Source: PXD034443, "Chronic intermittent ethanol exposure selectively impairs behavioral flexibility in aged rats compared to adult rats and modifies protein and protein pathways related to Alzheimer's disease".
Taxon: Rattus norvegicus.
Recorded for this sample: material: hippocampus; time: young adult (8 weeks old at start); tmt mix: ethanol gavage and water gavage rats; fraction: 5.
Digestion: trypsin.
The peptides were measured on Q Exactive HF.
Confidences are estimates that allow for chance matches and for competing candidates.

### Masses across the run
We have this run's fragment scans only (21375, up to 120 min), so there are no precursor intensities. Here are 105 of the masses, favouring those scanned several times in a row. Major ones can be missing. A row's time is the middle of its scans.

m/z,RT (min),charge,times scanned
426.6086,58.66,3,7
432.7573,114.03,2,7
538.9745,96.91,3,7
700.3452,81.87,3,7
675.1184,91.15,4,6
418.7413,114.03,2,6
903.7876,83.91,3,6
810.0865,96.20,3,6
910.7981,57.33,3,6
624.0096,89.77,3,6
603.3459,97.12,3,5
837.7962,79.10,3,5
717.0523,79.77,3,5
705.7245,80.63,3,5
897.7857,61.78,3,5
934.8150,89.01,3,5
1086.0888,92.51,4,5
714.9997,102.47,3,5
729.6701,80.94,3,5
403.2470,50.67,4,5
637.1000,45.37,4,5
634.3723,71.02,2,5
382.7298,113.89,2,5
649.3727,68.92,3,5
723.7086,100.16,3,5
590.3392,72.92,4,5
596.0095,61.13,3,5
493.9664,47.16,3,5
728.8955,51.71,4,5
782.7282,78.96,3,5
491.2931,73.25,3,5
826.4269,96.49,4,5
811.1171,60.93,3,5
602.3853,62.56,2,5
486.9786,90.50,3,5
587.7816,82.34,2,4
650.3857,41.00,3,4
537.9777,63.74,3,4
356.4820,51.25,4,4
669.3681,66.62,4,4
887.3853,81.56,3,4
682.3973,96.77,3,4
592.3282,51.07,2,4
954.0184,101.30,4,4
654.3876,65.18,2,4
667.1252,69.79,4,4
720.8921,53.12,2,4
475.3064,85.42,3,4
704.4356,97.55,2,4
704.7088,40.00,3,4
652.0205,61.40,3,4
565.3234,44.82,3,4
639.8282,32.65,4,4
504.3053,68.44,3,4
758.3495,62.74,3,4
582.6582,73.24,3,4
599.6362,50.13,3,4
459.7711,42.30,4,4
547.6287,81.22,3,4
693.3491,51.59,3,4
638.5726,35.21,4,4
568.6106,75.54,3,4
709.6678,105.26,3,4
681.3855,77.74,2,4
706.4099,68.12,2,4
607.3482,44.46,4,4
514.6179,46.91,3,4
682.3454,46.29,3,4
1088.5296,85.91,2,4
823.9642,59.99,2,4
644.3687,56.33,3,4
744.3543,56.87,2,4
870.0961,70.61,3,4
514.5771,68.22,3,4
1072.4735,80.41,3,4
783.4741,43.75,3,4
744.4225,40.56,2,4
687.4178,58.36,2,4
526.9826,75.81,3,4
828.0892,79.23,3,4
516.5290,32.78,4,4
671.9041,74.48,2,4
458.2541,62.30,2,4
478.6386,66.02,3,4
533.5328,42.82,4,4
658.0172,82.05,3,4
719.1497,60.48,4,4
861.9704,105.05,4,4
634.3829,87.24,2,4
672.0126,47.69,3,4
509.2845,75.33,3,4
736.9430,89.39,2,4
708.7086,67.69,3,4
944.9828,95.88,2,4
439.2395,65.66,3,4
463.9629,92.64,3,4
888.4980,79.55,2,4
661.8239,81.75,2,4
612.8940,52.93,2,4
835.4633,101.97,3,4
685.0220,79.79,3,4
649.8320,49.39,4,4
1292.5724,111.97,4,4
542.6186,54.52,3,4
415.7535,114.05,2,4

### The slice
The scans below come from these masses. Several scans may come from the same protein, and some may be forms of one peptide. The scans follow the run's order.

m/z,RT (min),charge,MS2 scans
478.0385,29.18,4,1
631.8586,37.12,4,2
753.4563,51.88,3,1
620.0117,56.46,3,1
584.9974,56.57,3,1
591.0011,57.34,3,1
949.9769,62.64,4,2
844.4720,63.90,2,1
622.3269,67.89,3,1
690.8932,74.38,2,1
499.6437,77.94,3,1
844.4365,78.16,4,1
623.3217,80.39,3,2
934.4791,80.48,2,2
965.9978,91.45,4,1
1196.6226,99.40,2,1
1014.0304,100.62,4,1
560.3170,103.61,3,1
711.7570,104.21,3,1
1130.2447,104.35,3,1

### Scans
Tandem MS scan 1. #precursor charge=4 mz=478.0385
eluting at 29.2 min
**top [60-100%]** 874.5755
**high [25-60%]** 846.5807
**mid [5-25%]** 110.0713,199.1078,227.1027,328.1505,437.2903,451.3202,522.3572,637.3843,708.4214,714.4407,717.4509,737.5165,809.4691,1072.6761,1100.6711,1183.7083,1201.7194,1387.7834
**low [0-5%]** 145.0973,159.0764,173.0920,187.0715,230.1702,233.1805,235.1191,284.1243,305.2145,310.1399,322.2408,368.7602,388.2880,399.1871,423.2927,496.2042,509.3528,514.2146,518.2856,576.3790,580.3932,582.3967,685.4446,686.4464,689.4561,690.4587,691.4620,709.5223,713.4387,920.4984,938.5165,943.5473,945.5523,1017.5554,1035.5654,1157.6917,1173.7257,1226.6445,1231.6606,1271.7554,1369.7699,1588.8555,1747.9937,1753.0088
Likeliest peptide: [TMTpro]-K[TMTpro]HPETADAK[TMTpro]
Reliability: 0.99
Source protein: Trans-Golgi network integral membrane protein TGN38 (Ttgn1, P19814)
Annotation:
y1 451.3202
y2 522.3572
y3 637.3843
y4 708.4214
y5 809.4691
y6 938.5165
y7 1035.5654
y7²⁺ 518.2856
b1 737.5165
b2 874.5755
b4 1100.6711
b5 1201.7194
b7 1387.7834
y6-H2O 920.4984
y7-H2O 1017.5554
b5-H2O 1183.7083
b7-H2O 1369.7699
a1 709.5223
a2 846.5807
a4 1072.6761
a5 1173.7257
int(TA-CO) 145.0973
int(AD-CO) 159.0764
int(TA) 173.0920
int(AD) 187.0715
int(PE-CO) 199.1078
int(PE) 227.1027
int(HP) 235.1191
int(PET-H2O) 310.1399
int(PET) 328.1505
int(PETA) 399.1871
int(PETAD) 514.2146
immonium H 110.0713
cleaved tag 305.2145

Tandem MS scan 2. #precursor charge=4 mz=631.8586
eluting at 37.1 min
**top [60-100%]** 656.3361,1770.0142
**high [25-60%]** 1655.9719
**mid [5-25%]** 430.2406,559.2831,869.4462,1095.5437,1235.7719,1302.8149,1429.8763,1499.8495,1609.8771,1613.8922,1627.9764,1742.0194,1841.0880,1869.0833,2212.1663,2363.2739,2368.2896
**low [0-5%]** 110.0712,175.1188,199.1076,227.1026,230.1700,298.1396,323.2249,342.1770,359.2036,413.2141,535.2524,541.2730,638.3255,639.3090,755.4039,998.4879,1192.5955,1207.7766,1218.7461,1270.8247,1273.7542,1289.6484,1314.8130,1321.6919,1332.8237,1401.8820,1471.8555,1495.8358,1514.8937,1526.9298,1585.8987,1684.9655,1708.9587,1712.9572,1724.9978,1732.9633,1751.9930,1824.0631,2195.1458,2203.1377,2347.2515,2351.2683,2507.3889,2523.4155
Likeliest peptide: [TMTpro]-GK[TMTpro]RPTSPPPENVPEAPSR
Reliability: 0.99
Source protein: exodeoxyribonuclease III (Trex1, F7F432)
Annotation:
y1 175.1188
y3 359.2036
y4 430.2406
y5 559.2831
y6 656.3361
y7 755.4039
y8 869.4462
y9 998.4879
y10 1095.5437
y11 1192.5955
y12 1289.6484
b6 1235.7719
b7 1332.8237
b8 1429.8763
b9 1526.9298
b10 1655.9719
b11 1770.0142
b12 1869.0833
y3-NH3 342.1770
y4-NH3 413.2141
y5-H2O 541.2730
y6-H2O 638.3255
y6-NH3 639.3090
b6-NH3 1218.7461
b7-H2O 1314.8130
b11-H2O 1751.9930
a6 1207.7766
a8 1401.8820
a10 1627.9764
a11 1742.0194
a12 1841.0880
int(PT) 199.1076
int(PE) 227.1026
int(PEA) 298.1396
int(PPPEN) 535.2524

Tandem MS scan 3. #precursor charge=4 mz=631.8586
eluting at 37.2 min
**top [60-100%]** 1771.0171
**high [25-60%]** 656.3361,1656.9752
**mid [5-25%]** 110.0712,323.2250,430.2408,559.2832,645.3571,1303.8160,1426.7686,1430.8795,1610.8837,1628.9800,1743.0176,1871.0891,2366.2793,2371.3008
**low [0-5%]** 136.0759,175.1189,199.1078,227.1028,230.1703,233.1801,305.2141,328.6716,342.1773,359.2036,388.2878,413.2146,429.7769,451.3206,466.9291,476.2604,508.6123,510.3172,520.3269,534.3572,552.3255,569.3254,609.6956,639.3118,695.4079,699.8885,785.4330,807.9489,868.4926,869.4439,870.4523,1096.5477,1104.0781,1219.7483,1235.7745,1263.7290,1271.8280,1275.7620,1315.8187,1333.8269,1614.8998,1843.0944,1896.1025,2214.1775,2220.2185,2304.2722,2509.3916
Same precursor as scan 2 and at about the same time. The peaks in common include that scan's b6, y1, y3, y4, y5, y6 and y8.
Likeliest peptide: [TMTpro]-GK[TMTpro]RPTSPPPENVPEAPSR
Reliability: 0.90
Source protein: exodeoxyribonuclease III (Trex1, F7F432)
Annotation:
y1 175.1189
y3 359.2036
y4 430.2408
y5 559.2832
y6 656.3361
y6²⁺ 328.6716
y8 869.4439
b6 1235.7745
y3-NH3 342.1773
y4-NH3 413.2146
y6-NH3 639.3118
cleaved tag 305.2141

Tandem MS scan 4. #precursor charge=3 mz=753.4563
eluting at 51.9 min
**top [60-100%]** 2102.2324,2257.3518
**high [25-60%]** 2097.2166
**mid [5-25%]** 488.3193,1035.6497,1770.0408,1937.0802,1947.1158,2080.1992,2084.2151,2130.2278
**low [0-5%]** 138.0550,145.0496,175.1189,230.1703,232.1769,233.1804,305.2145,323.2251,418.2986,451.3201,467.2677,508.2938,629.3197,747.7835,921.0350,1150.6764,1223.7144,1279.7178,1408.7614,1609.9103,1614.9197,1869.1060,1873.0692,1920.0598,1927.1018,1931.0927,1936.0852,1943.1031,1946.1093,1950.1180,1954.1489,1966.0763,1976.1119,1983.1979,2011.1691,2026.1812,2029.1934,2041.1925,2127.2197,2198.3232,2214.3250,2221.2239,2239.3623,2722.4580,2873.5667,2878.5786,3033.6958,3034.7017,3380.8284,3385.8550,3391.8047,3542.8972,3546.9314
Likeliest peptide: [TMTpro]-LK[TMTpro]EEDK[TMTpro]DVITR
Reliability: 0.90
Source protein: LisH domain-containing protein ARMC9 (Armc9, A1A5P5)
Annotation:
y1 175.1189
y4 488.3193
y6 1035.6497
y7 1150.6764
y8 1279.7178
y9 1408.7614
y10²⁺ 921.0350
b1 418.2986
b5 1223.7144
b9 1983.1979
precursor-NH3³⁺ 747.7835
cleaved tag 305.2145

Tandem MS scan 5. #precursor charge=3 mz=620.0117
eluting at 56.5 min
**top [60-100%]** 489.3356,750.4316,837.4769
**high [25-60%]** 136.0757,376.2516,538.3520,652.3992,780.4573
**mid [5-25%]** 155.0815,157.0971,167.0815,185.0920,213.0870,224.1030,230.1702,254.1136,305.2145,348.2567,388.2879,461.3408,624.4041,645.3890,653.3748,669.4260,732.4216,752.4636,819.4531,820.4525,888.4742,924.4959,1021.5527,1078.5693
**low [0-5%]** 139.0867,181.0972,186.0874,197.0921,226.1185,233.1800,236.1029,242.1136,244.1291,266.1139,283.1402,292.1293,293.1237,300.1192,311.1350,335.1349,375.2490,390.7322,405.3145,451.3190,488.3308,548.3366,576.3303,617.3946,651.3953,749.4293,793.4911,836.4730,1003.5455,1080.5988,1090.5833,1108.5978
Likeliest peptide: [TMTpro]-AIYQGPSSPDK[TMTpro]S
Reliability: 0.99
Source protein: Catechol O-methyltransferase (Comt, P22734)
Annotation:
y2 538.3520
y3 653.3748
y4 750.4316
y6 924.4959
y8 1078.5693
b1 376.2516
b2 489.3356
b3 652.3992
b4 780.4573
b5 837.4769
b8 1108.5978
y4-H2O 732.4216
b5-NH3 820.4525
b7-H2O 1003.5455
b8-H2O 1090.5833
a1 348.2567
a2 461.3408
a3 624.4041
a4 752.4636
a8 1080.5988
int(GP) 155.0815
int(PS-CO) 157.0971
int(PS-H2O) 167.0815
int(PS) 185.0920
int(QG) 186.0874
int(PD) 213.0870
int(GPS-H2O) 224.1030
int(GPS) 242.1136
int(QGP) 283.1402
int(YQ) 292.1293
int(SPD) 300.1192
int(DK[TMTpro]) 548.3366
int(PDK[TMTpro]) 645.3890
immonium Y 136.0757
cleaved tag 305.2145

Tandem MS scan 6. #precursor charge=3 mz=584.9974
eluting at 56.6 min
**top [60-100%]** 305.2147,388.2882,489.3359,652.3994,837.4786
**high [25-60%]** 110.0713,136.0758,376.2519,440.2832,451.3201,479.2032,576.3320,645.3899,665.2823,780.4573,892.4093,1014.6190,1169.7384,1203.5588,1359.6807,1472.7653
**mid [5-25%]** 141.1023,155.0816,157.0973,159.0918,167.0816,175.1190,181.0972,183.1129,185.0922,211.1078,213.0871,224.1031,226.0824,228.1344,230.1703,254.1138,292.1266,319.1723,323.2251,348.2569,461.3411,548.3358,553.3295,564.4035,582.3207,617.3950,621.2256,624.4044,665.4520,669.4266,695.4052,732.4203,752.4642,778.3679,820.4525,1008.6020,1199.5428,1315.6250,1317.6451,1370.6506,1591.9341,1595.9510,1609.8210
Relative to scan 5, this peptide measures about 105.04 Da lighter. Shared peaks include scan 5's b1, b2, b3, b4 and b5. Shifted by that mass: that scan's y3 to 548.3358 (y2 here), y4 to 645.3899 (y3 here).
Likeliest peptide: [TMTpro]-AIYQGPSSPD[Dehydrated]K[TMTpro]
Reliability: 0.90
Source protein: Catechol O-methyltransferase (Comt, P22734)
Annotation:
y1 451.3201
y2 548.3358
y3 645.3899
y4 732.4203
b1 376.2519
b2 489.3359
b3 652.3994
b4 780.4573
b5 837.4786
b5-NH3 820.4525
a1 348.2569
a2 461.3411
a3 624.4044
a4 752.4642
immonium Y 136.0758
cleaved tag 305.2147

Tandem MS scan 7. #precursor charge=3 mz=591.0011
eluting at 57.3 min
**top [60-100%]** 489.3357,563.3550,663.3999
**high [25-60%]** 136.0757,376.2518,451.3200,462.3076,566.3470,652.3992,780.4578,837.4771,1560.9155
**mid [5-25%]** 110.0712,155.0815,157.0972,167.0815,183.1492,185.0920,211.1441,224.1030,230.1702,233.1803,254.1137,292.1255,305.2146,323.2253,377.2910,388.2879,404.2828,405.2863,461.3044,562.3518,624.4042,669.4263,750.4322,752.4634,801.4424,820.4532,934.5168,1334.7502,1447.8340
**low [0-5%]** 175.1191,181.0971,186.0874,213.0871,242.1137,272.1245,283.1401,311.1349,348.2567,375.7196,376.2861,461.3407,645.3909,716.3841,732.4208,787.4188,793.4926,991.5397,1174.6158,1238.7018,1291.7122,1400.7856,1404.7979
Against scan 6, the neutral mass is about 18.01 Da heavier. Shared peaks include scan 6's b1, b2, b3, b4, b5 and y1. Shifted by that mass: that scan's y2 to 566.3470, y3 to 663.3999, y4 to 750.4322.
Likeliest peptide: [TMTpro]-AIYQGPSSPDK[TMTpro]
Reliability: 0.99
Source protein: Catechol O-methyltransferase (Comt, P22734)
Annotation:
y1 451.3200
y2 566.3470
y3 663.3999
y4 750.4322
y4²⁺ 375.7196
y7 991.5397
b1 376.2518
b2 489.3357
b3 652.3992
b4 780.4578
b5 837.4771
y3-H2O 645.3909
y4-H2O 732.4208
b5-NH3 820.4532
a1 348.2567
a2 461.3407
a3 624.4042
a4 752.4634
int(GP) 155.0815
int(PS-CO) 157.0972
int(PS-H2O) 167.0815
int(PS) 185.0920
int(QG) 186.0874
int(PD) 213.0871
int(GPS-H2O) 224.1030
int(GPS) 242.1137
int(PSS-H2O) 254.1137
int(PSS) 272.1245
int(QGP) 283.1401
immonium Y 136.0757
cleaved tag 305.2146

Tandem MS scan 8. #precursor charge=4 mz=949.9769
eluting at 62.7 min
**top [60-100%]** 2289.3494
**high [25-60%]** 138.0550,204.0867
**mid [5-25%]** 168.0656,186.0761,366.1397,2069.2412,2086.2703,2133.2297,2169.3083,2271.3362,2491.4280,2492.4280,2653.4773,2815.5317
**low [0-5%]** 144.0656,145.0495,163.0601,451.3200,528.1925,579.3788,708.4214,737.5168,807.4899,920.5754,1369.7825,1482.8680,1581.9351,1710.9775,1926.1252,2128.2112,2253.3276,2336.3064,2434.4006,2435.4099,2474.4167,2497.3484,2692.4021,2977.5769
Likeliest peptide: [TMTpro]-K[TMTpro]NVTDLVEGAK[TMTpro] with an N-glycan of about 1711 Da, composition not settled
Reliability: 0.90
Source protein: Choline transporter-like protein 2 (Slc44a2, B4F795)
Annotation:
y1 451.3200
y3 579.3788
y4 708.4214
y5 807.4899
y6 920.5754
b1 737.5168
HexNAc fragment oxonium 138.0550
HexNAc fragment oxonium 144.0656
HexNAc-2H2O oxonium 168.0656
HexNAc-H2O oxonium 186.0761
HexNAc oxonium 204.0867
HexHexNAc oxonium 366.1397
Hex2HexNAc oxonium 528.1925
Y0 2086.2703
Y1 2289.3494
Y2 2492.4280

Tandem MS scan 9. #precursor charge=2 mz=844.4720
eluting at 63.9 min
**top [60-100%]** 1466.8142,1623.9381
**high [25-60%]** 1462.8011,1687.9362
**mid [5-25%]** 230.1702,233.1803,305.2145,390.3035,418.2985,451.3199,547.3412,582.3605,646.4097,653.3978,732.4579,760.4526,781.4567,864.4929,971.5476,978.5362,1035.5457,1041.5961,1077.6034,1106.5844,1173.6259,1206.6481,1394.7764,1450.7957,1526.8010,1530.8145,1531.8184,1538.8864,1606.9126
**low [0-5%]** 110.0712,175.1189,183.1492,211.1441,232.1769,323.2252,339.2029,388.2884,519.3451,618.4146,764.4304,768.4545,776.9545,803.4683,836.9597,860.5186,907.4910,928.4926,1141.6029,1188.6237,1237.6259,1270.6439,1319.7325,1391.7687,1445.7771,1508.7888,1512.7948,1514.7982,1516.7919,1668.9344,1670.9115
Likeliest peptide: [TMTpro]-LEVNM[Oxidation]QAMK[TMTpro]
Reliability: 0.99
Source protein: Myosin-10 (Myh10, Q9JLT0)
Annotation:
y1 451.3199
y2 582.3605
y3 653.3978
y4 781.4567
y5 928.4926
y7 1141.6029
y8 1270.6439
b1 418.2985
b2 547.3412
b3 646.4097
b4 760.4526
b5 907.4910
b6 1035.5457
b7 1106.5844
b8 1237.6259
y4-NH3 764.4304
y5-CH4SO 864.4929
y6-CH4SO 978.5362
y7-CH4SO 1077.6034
y8-CH4SO 1206.6481
b6-CH4SO 971.5476
b8-CH4SO 1173.6259
a1 390.3035
a2 519.3451
a3 618.4146
a4 732.4579
precursor 1687.9362
cleaved tag 305.2145

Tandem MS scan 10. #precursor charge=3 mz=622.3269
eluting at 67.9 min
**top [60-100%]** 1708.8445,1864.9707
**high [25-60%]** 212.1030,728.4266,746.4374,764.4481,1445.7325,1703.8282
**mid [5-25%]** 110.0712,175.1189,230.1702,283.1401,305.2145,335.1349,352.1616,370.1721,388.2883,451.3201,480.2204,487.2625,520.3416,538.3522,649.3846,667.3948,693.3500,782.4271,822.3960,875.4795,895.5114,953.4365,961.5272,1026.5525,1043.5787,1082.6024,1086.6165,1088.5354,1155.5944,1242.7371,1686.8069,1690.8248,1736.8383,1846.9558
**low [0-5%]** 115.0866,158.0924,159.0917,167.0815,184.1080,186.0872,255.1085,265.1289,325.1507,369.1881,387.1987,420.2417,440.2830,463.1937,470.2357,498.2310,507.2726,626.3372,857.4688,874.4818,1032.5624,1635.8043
Likeliest peptide: [TMTpro]-DSWEMLGVRPGASR
Reliability: 0.99
Source protein: DnaJ homolog subfamily C member 27 (Dnajc27, Q6IML7)
Annotation:
y1 175.1189
y5 487.2625
y10 1043.5787
y13 1445.7325
b1 420.2417
b2 507.2726
b3 693.3500
b4 822.3960
b5 953.4365
y1-NH3 158.0924
y5-NH3 470.2357
y6-NH3 626.3372
y8-NH3 782.4271
y9-NH3 895.5114
y10-NH3 1026.5525
y11-NH3 1155.5944
precursor 1864.9707
immonium W 159.0917
cleaved tag 305.2145

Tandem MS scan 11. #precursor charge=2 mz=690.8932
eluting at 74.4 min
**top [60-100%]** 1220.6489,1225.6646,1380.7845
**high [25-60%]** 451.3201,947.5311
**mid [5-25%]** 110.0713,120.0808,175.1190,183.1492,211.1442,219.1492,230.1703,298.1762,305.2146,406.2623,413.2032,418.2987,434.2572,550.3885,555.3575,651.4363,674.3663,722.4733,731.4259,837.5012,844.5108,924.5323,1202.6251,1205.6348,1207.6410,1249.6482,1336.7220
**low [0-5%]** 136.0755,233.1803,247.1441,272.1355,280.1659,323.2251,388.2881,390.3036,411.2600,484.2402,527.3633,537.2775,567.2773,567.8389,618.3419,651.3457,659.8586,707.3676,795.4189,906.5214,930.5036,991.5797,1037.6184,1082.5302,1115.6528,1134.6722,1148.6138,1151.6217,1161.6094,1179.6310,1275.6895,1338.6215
Likeliest peptide: [TMTpro]-EPSLIFTNR
Reliability: 0.99
Source protein: Very low-density lipoprotein receptor (Vldlr, P98166)
Annotation:
y1 175.1190
y4 537.2775
y8 947.5311
b1 434.2572
b3 618.3419
b4 731.4259
b5 844.5108
b6 991.5797
y2-NH3 272.1355
y8-NH3 930.5036
a1 406.2623
precursor 1380.7845
immonium F 120.0808
cleaved tag 305.2146

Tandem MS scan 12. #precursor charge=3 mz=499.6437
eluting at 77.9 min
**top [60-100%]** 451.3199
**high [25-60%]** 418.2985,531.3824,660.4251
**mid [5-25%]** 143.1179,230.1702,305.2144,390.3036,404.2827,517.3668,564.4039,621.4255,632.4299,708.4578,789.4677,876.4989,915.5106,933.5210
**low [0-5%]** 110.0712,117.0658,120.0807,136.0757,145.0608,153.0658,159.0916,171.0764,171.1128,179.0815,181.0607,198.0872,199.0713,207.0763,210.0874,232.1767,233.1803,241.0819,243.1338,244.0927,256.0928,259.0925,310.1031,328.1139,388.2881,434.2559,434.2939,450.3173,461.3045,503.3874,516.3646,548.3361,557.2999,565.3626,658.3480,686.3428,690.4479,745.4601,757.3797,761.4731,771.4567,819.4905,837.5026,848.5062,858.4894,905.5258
Likeliest peptide: [TMTpro]-ILEESGLK[TMTpro]
Reliability: 0.99
Source protein: Flavin reductase (NADPH) (Blvrb, A0A8I5ZUN1)
Annotation:
y1 451.3199
y2 564.4039
y3 621.4255
y4 708.4578
y5 837.5026
b1 418.2985
b2 531.3824
b3 660.4251
b4 789.4677
b5 876.4989
b6 933.5210
y1-NH3 434.2939
y4-H2O 690.4479
y5-H2O 819.4905
b4-H2O 771.4567
b5-H2O 858.4894
b6-H2O 915.5106
a1 390.3036
a2 503.3874
a3 632.4299
a4 761.4731
a5 848.5062
a6 905.5258
int(SG-CO) 117.0658
int(GL-CO) 143.1179
int(SG) 145.0608
int(GL) 171.1128
int(EE-H2O) 241.0819
int(LE) 243.1338
int(EE) 259.0925
cleaved tag 305.2144

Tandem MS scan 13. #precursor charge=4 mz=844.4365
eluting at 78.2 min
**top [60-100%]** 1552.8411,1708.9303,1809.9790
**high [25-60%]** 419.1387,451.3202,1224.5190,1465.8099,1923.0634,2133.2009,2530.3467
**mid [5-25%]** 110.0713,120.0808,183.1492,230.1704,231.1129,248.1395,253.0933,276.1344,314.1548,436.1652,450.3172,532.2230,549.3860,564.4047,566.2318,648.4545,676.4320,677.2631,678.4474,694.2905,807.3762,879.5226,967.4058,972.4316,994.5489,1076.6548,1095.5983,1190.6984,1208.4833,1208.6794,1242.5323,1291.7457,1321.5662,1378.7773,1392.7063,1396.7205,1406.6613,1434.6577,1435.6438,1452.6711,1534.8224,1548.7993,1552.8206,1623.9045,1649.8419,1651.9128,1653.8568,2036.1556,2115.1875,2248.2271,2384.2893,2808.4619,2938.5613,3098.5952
Likeliest peptide: QFC[Carbamidomethyl]LQNAQHDPLLTGVSSSTNPFRPQK[TMTpro]
Reliability: 0.99
Source protein: Guanine nucleotide-binding protein G(I)/G(S)/G(O) subunit gamma-5 (Gng5, P63219)
Annotation:
y1 451.3202
y3 676.4320
y6 1076.6548
y7 1190.6984
y8 1291.7457
y9 1378.7773
y10 1465.8099
y11 1552.8411
y12 1651.9128
y13 1708.9303
y14 1809.9790
y15 1923.0634
y16 2036.1556
y17 2133.2009
y18 2248.2271
b2 276.1344
b3 436.1652
b10 1242.5323
b12 1452.6711
y11-H2O 1534.8224
y17-H2O 2115.1875
y23-H2O 2808.4619
b3-NH3 419.1387
b4-NH3 532.2230
b8-H2O 972.4316
b10-H2O 1224.5190
b11-H2O 1321.5662
b12-H2O 1434.6577
b12-NH3 1435.6438
a2 248.1395
int(HD) 253.0933
immonium H 110.0713
immonium F 120.0808

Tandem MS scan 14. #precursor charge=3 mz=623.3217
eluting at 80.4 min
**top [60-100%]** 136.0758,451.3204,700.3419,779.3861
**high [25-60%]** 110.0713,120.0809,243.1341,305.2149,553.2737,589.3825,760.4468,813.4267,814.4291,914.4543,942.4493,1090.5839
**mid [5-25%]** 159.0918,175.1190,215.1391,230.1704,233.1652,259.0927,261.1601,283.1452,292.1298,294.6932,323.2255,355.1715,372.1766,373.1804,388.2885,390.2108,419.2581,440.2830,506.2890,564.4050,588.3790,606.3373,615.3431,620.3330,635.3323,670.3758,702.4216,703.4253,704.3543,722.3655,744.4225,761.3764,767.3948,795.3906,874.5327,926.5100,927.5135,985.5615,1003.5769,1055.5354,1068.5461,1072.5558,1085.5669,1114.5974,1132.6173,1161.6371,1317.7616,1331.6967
Likeliest peptide: [TMTpro]-NSESGYILFYQSR
Reliability: 0.99
Source protein: Ubiquitin carboxyl-terminal hydrolase 46 (Usp46, F1M625) (or a close relative)
Annotation:
y1 175.1190
y3 390.2108
y4 553.2737
y5 700.3419
y6 813.4267
y7 926.5100
b1 419.2581
b2 506.2890
b3 635.3323
b4 722.3655
b5 779.3861
b6 942.4493
b7 1055.5354
y3-NH3 373.1804
y8-NH3 1072.5558
b4-H2O 704.3543
b5-H2O 761.3764
a6 914.4543
int(LF-CO) 233.1652
int(LF) 261.1601
int(YQ) 292.1298
immonium F 120.0809
immonium Y 136.0758
cleaved tag 305.2149

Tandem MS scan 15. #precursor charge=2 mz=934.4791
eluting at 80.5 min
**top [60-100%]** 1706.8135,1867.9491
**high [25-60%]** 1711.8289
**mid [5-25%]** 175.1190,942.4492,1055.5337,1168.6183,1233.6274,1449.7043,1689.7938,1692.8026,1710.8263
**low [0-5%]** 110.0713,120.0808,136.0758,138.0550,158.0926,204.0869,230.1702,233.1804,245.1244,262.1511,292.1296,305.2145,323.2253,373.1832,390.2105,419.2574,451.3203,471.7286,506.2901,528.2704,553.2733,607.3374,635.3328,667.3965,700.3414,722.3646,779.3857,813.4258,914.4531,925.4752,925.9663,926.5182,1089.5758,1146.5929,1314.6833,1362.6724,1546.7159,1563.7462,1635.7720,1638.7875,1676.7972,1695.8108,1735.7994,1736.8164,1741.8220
Same neutral mass as scan 14, at another charge and at about the same time. Shared peaks include scan 14's b6, b7, y1, y3, y4, y5, y6 and y7.
Likeliest peptide: [TMTpro]-NSESGYILFYQSR
Reliability: 0.99
Source protein: Ubiquitin carboxyl-terminal hydrolase 46 (Usp46, F1M625) (or a close relative)
Annotation:
y1 175.1190
y2 262.1511
y3 390.2105
y4 553.2733
y5 700.3414
y6 813.4258
y7 926.5182
y8 1089.5758
y9 1146.5929
y10 1233.6274
y11 1362.6724
y12 1449.7043
b1 419.2574
b2 506.2901
b3 635.3328
b4 722.3646
b5 779.3857
b6 942.4492
b7 1055.5337
b8 1168.6183
y1-NH3 158.0926
y2-NH3 245.1244
y3-NH3 373.1832
a3 607.3374
a6 914.4531
precursor-H2O²⁺ 925.4752
precursor-NH3²⁺ 925.9663
precursor 1867.9491
immonium F 120.0808
immonium Y 136.0758
cleaved tag 305.2145

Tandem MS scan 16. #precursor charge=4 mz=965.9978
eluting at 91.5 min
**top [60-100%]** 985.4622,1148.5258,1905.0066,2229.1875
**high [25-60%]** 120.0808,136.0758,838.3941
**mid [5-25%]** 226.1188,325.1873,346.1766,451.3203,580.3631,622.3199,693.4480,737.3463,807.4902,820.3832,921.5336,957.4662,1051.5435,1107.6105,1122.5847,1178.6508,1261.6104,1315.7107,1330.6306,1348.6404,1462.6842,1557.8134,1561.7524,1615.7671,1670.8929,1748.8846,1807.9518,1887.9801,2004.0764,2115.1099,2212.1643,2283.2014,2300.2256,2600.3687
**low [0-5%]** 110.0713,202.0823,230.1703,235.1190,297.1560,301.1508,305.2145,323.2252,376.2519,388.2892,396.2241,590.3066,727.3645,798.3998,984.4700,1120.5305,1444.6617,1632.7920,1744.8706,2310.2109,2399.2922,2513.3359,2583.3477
Likeliest peptide: [TMTpro]-AMDDTFYLSNVAPQVPHLNQHAWNNLEK[TMTpro]
Reliability: 0.99
Source protein: Endonuclease (Endog, A6JTV7)
Annotation:
y1 451.3203
y2 580.3631
y3 693.4480
y4 807.4902
y5 921.5336
y6 1107.6105
y7 1178.6508
y8 1315.7107
y10 1557.8134
y11 1670.8929
y12 1807.9518
y13 1905.0066
y14 2004.0764
y16 2229.1875
y17 2300.2256
y18 2399.2922
y19 2513.3359
y20 2600.3687
b1 376.2519
b3 622.3199
b4 737.3463
b5 838.3941
b6 985.4622
b7 1148.5258
b8 1261.6104
b9 1348.6404
b10 1462.6842
b11 1561.7524
b12 1632.7920
y13-NH3 1887.9801
y15-NH3 2115.1099
y16-NH3 2212.1643
y17-NH3 2283.2014
y20-NH3 2583.3477
b5-H2O 820.3832
b9-H2O 1330.6306
b12-NH3 1615.7671
a6 957.4662
a7 1120.5305
int(SN) 202.0823
int(PQ) 226.1188
int(PH) 235.1190
int(APQ) 297.1560
int(SNV) 301.1508
int(PQV) 325.1873
int(VAPQ) 396.2241
int(PHLNQ) 590.3066
int(PHLNQH) 727.3645
immonium H 110.0713
immonium F 120.0808
immonium Y 136.0758
cleaved tag 305.2145

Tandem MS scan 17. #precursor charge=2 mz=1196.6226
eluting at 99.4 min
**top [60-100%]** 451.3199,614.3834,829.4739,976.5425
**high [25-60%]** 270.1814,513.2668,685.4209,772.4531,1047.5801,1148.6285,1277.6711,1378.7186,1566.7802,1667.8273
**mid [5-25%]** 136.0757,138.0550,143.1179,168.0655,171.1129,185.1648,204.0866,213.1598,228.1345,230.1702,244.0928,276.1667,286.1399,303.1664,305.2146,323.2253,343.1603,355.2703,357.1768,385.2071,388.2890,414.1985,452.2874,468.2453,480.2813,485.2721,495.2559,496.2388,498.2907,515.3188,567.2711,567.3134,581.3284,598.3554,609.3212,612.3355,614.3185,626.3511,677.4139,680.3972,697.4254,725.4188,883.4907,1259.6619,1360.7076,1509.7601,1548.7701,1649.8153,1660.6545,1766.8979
Likeliest peptide: IVGLDQVTGMTETAFGSAYK[TMTpro]
Reliability: 0.98
Source protein: Myosin-10 (Myh10, Q9JLT0)
Annotation:
y1 451.3199
y2 614.3834
y3 685.4209
y4 772.4531
y5 829.4739
y6 976.5425
y7 1047.5801
y8 1148.6285
y9 1277.6711
y10 1378.7186
y11 1509.7601
y12 1566.7802
y13 1667.8273
y14 1766.8979
b2 213.1598
b3 270.1814
b5 498.2907
b6 626.3511
b7 725.4188
b9 883.4907
y9-H2O 1259.6619
y10-H2O 1360.7076
y12-H2O 1548.7701
y13-H2O 1649.8153
b5-H2O 480.2813
b6-NH3 609.3212
a2 185.1648
a6 598.3554
a7 697.4254
int(GL-CO) 143.1179
int(GL) 171.1129
int(QV) 228.1345
int(DQ) 244.0928
int(GLD) 286.1399
int(DQV) 343.1603
int(LDQ) 357.1768
int(VGLD) 385.2071
int(GLDQ) 414.1985
immonium Y 136.0757
cleaved tag 305.2146

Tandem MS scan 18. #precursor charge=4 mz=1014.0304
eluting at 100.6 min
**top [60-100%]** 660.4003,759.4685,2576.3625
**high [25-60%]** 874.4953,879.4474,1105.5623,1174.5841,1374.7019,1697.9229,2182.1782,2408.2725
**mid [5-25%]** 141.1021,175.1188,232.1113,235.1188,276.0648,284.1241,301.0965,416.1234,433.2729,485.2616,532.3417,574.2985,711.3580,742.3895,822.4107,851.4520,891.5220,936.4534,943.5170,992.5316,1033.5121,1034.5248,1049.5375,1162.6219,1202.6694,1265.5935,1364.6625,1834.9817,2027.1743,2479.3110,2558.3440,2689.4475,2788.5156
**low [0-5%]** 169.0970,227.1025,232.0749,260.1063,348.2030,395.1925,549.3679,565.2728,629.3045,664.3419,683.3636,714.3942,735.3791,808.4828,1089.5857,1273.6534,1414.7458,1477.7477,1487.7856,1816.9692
Likeliest peptide: [TMTpro]-QVQVDC[Carbamidomethyl]AC[Carbamidomethyl]VLPAPEPHLHPLLPDLLNSAVFQDR
Reliability: 0.99
Source protein: UMP-CMP kinase 2, mitochondrial (Cmpk2, D3ZC63)
Annotation:
y1 175.1188
y4 565.2728
y5 664.3419
y6 735.3791
y7 822.4107
y8 936.4534
y9 1049.5375
y10 1162.6219
y12 1374.7019
y13 1487.7856
y15 1697.9229
y16 1834.9817
y19 2182.1782
y21 2408.2725
y22 2479.3110
y23 2576.3625
y24 2689.4475
y25 2788.5156
y31³⁺ 1174.5841
b1 433.2729
b2 532.3417
b3 660.4003
b4 759.4685
b5 874.4953
b6 1034.5248
b7 1105.5623
b8 1265.5935
b9 1364.6625
b10 1477.7477
y16-H2O 1816.9692
y23-H2O 2558.3440
int(PA-CO) 141.1021
int(PA) 169.0970
int(PE) 227.1025
int(C[Carbamidomethyl]A) 232.0749
int(C[Carbamidomethyl]V-CO) 232.1113
int(PH) 235.1188
int(C[Carbamidomethyl]V) 260.1063
int(DC[Carbamidomethyl]) 276.0648
int(PHL) 348.2030
int(PAPE) 395.1925
int(PHLH) 485.2616
int(PEPHL) 574.2985
int(PAPEPH) 629.3045
int(PEPHLH) 711.3580

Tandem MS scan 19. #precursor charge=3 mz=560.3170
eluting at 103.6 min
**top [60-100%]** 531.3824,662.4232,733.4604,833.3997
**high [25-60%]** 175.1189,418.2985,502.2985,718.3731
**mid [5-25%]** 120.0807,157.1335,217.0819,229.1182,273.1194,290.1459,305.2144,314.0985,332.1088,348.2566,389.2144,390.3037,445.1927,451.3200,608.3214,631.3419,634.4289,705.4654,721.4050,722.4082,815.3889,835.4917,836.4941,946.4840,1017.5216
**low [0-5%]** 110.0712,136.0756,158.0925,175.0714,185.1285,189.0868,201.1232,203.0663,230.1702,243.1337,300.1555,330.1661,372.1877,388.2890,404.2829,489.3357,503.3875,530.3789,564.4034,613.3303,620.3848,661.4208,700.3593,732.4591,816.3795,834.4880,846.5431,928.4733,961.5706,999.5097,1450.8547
Likeliest peptide: [TMTpro]-ILMAIDSELVDR
Reliability: 0.99
Source protein: Exportin-T (Xpot, A0A8I5ZT11)
Annotation:
y1 175.1189
y2 290.1459
y3 389.2144
y4 502.2985
y5 631.3419
y6 718.3731
y7 833.3997
y8 946.4840
y9 1017.5216
b1 418.2985
b2 531.3824
b3 662.4232
b4 733.4604
b5 846.5431
b6 961.5706
y1-NH3 158.0925
y2-NH3 273.1194
y3-NH3 372.1877
y5-H2O 613.3303
y6-H2O 700.3593
y7-H2O 815.3889
y7-NH3 816.3795
y8-H2O 928.4733
y9-H2O 999.5097
a1 390.3037
a2 503.3875
a3 634.4289
a4 705.4654
int(AI-CO) 157.1335
int(DS-CO) 175.0714
int(AI) 185.1285
int(SE-CO) 189.0868
int(ID-CO) 201.1232
int(DS) 203.0663
int(SE) 217.0819
int(ID) 229.1182
int(EL) 243.1337
int(AID) 300.1555
int(DSE-H2O) 314.0985
int(SEL) 330.1661
int(DSE) 332.1088
int(IDSE) 445.1927
cleaved tag 305.2144

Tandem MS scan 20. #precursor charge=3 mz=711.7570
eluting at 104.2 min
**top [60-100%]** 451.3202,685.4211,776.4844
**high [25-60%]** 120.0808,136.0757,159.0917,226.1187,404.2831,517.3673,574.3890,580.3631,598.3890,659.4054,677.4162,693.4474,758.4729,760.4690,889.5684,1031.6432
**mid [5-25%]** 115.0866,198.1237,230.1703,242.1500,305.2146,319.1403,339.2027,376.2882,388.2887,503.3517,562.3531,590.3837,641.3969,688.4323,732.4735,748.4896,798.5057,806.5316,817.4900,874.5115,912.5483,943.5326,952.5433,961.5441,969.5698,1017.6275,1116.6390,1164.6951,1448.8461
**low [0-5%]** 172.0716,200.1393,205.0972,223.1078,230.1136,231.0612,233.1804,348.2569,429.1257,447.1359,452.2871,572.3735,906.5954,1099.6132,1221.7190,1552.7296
Likeliest peptide: [TMTpro]-VVSSVLQFGNISFK[TMTpro]
Reliability: 0.99
Source protein: Myosin-10 (Myh10, Q9JLT0)
Annotation:
y1 451.3202
y2 598.3890
y3 685.4211
y4 798.5057
y5 912.5483
y6 969.5698
y7 1116.6390
b1 404.2831
b2 503.3517
b3 590.3837
b4 677.4162
b5 776.4844
b6 889.5684
b7 1017.6275
b8 1164.6951
b9 1221.7190
b11 1448.8461
y6-NH3 952.5433
y7-NH3 1099.6132
b3-H2O 572.3735
b4-H2O 659.4054
b5-H2O 758.4729
a1 376.2882
a5 748.4896
int(GN) 172.0716
int(FG) 205.0972
int(LQ) 242.1500
int(FGN) 319.1403
immonium F 120.0808
cleaved tag 305.2146

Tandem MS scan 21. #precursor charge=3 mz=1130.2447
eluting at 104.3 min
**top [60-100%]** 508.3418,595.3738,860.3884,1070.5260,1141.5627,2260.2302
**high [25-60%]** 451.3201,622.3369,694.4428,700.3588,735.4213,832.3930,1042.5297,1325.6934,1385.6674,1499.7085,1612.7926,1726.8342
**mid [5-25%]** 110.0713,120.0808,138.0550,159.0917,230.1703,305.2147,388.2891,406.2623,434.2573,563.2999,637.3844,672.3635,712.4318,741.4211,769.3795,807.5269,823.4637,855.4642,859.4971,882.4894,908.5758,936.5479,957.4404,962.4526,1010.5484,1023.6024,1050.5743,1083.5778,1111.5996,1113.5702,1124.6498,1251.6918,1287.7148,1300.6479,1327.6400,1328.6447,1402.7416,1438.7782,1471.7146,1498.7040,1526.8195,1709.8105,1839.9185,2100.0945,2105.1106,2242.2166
Likeliest peptide: [TMTpro]-EEHC[Carbamidomethyl]PLAWGNINLFDYTDTLVSGK[TMTpro] via the M+1 peak
Reliability: 0.90
Source protein: Phosphatidylinositol 4,5-bisphosphate 3-kinase catalytic subunit alpha isoform (Pik3ca, A0A0G2K344)
Annotation:
y1 451.3201
y2 508.3418
y3 595.3738
y4 694.4428
y5 807.5269
y6 908.5758
y7 1023.6024
y8 1124.6498
y9 1287.7148
y10 1402.7416
b1 434.2573
b2 563.2999
b3 700.3588
b4 860.3884
b5 957.4404
b6 1070.5260
b7 1141.5627
b8 1327.6400
b10 1498.7040
a1 406.2623
a3 672.3635
a4 832.3930
a6 1042.5297
a7 1113.5702
immonium H 110.0713
immonium F 120.0808
immonium W 159.0917
cleaved tag 305.2147
b8+i 1328.6447
b10+i 1499.7085

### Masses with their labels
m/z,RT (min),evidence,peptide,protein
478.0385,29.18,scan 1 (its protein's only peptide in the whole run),[TMTpro]-K[TMTpro]HPETADAK[TMTpro],Ttgn1 (rests on one peptide)
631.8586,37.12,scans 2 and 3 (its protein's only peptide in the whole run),[TMTpro]-GK[TMTpro]RPTSPPPENVPEAPSR,Trex1 (rests on one peptide)
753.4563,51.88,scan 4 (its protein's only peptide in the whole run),[TMTpro]-LK[TMTpro]EEDK[TMTpro]DVITR,Armc9 (rests on one peptide)
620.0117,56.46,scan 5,[TMTpro]-AIYQGPSSPDK[TMTpro]S,Comt
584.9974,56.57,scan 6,[TMTpro]-AIYQGPSSPD[Dehydrated]K[TMTpro],Comt
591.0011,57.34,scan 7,[TMTpro]-AIYQGPSSPDK[TMTpro],Comt
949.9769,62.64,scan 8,"[TMTpro]-K[TMTpro]NVTDLVEGAK[TMTpro], glycosylated (about 1711 Da of glycan, composition uncertain)",Slc44a2
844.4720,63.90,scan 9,[TMTpro]-LEVNM[Oxidation]QAMK[TMTpro],Myh10
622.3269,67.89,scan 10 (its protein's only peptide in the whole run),[TMTpro]-DSWEMLGVRPGASR,Dnajc27 (rests on one peptide)
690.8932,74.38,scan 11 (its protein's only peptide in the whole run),[TMTpro]-EPSLIFTNR,Vldlr (rests on one peptide)
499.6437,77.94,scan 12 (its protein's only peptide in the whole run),[TMTpro]-ILEESGLK[TMTpro],Blvrb (rests on one peptide)
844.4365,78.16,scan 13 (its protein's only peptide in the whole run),QFC[Carbamidomethyl]LQNAQHDPLLTGVSSSTNPFRPQK[TMTpro],Gng5 (rests on one peptide)
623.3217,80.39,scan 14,[TMTpro]-NSESGYILFYQSR,Usp46 (or a close relative)
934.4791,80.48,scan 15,[TMTpro]-NSESGYILFYQSR,Usp46 (or a close relative)
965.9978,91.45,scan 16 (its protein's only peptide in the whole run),[TMTpro]-AMDDTFYLSNVAPQVPHLNQHAWNNLEK[TMTpro],Endog (rests on one peptide)
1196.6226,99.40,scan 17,IVGLDQVTGMTETAFGSAYK[TMTpro],Myh10
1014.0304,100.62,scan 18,[TMTpro]-QVQVDC[Carbamidomethyl]AC[Carbamidomethyl]VLPAPEPHLHPLLPDLLNSAVFQDR,Cmpk2
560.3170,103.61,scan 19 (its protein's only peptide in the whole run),[TMTpro]-ILMAIDSELVDR,Xpot (rests on one peptide)
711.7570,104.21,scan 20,[TMTpro]-VVSSVLQFGNISFK[TMTpro],Myh10
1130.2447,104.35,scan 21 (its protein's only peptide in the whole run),[TMTpro]-EEHC[Carbamidomethyl]PLAWGNINLFDYTDTLVSGK[TMTpro] via the M+1 peak,Pik3ca (rests on one peptide)

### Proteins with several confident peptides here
- Scans 5, 6 and 7: 2 peptides of Catechol O-methyltransferase (Comt, P22734). These scans cover residues 253-264 of its 264 residues.
- Scans 9, 17 and 20: 3 peptides of Myosin-10 (Myh10, Q9JLT0). These scans cover residues 349-362, 625-644 and 1565-1573 of its 1976 residues.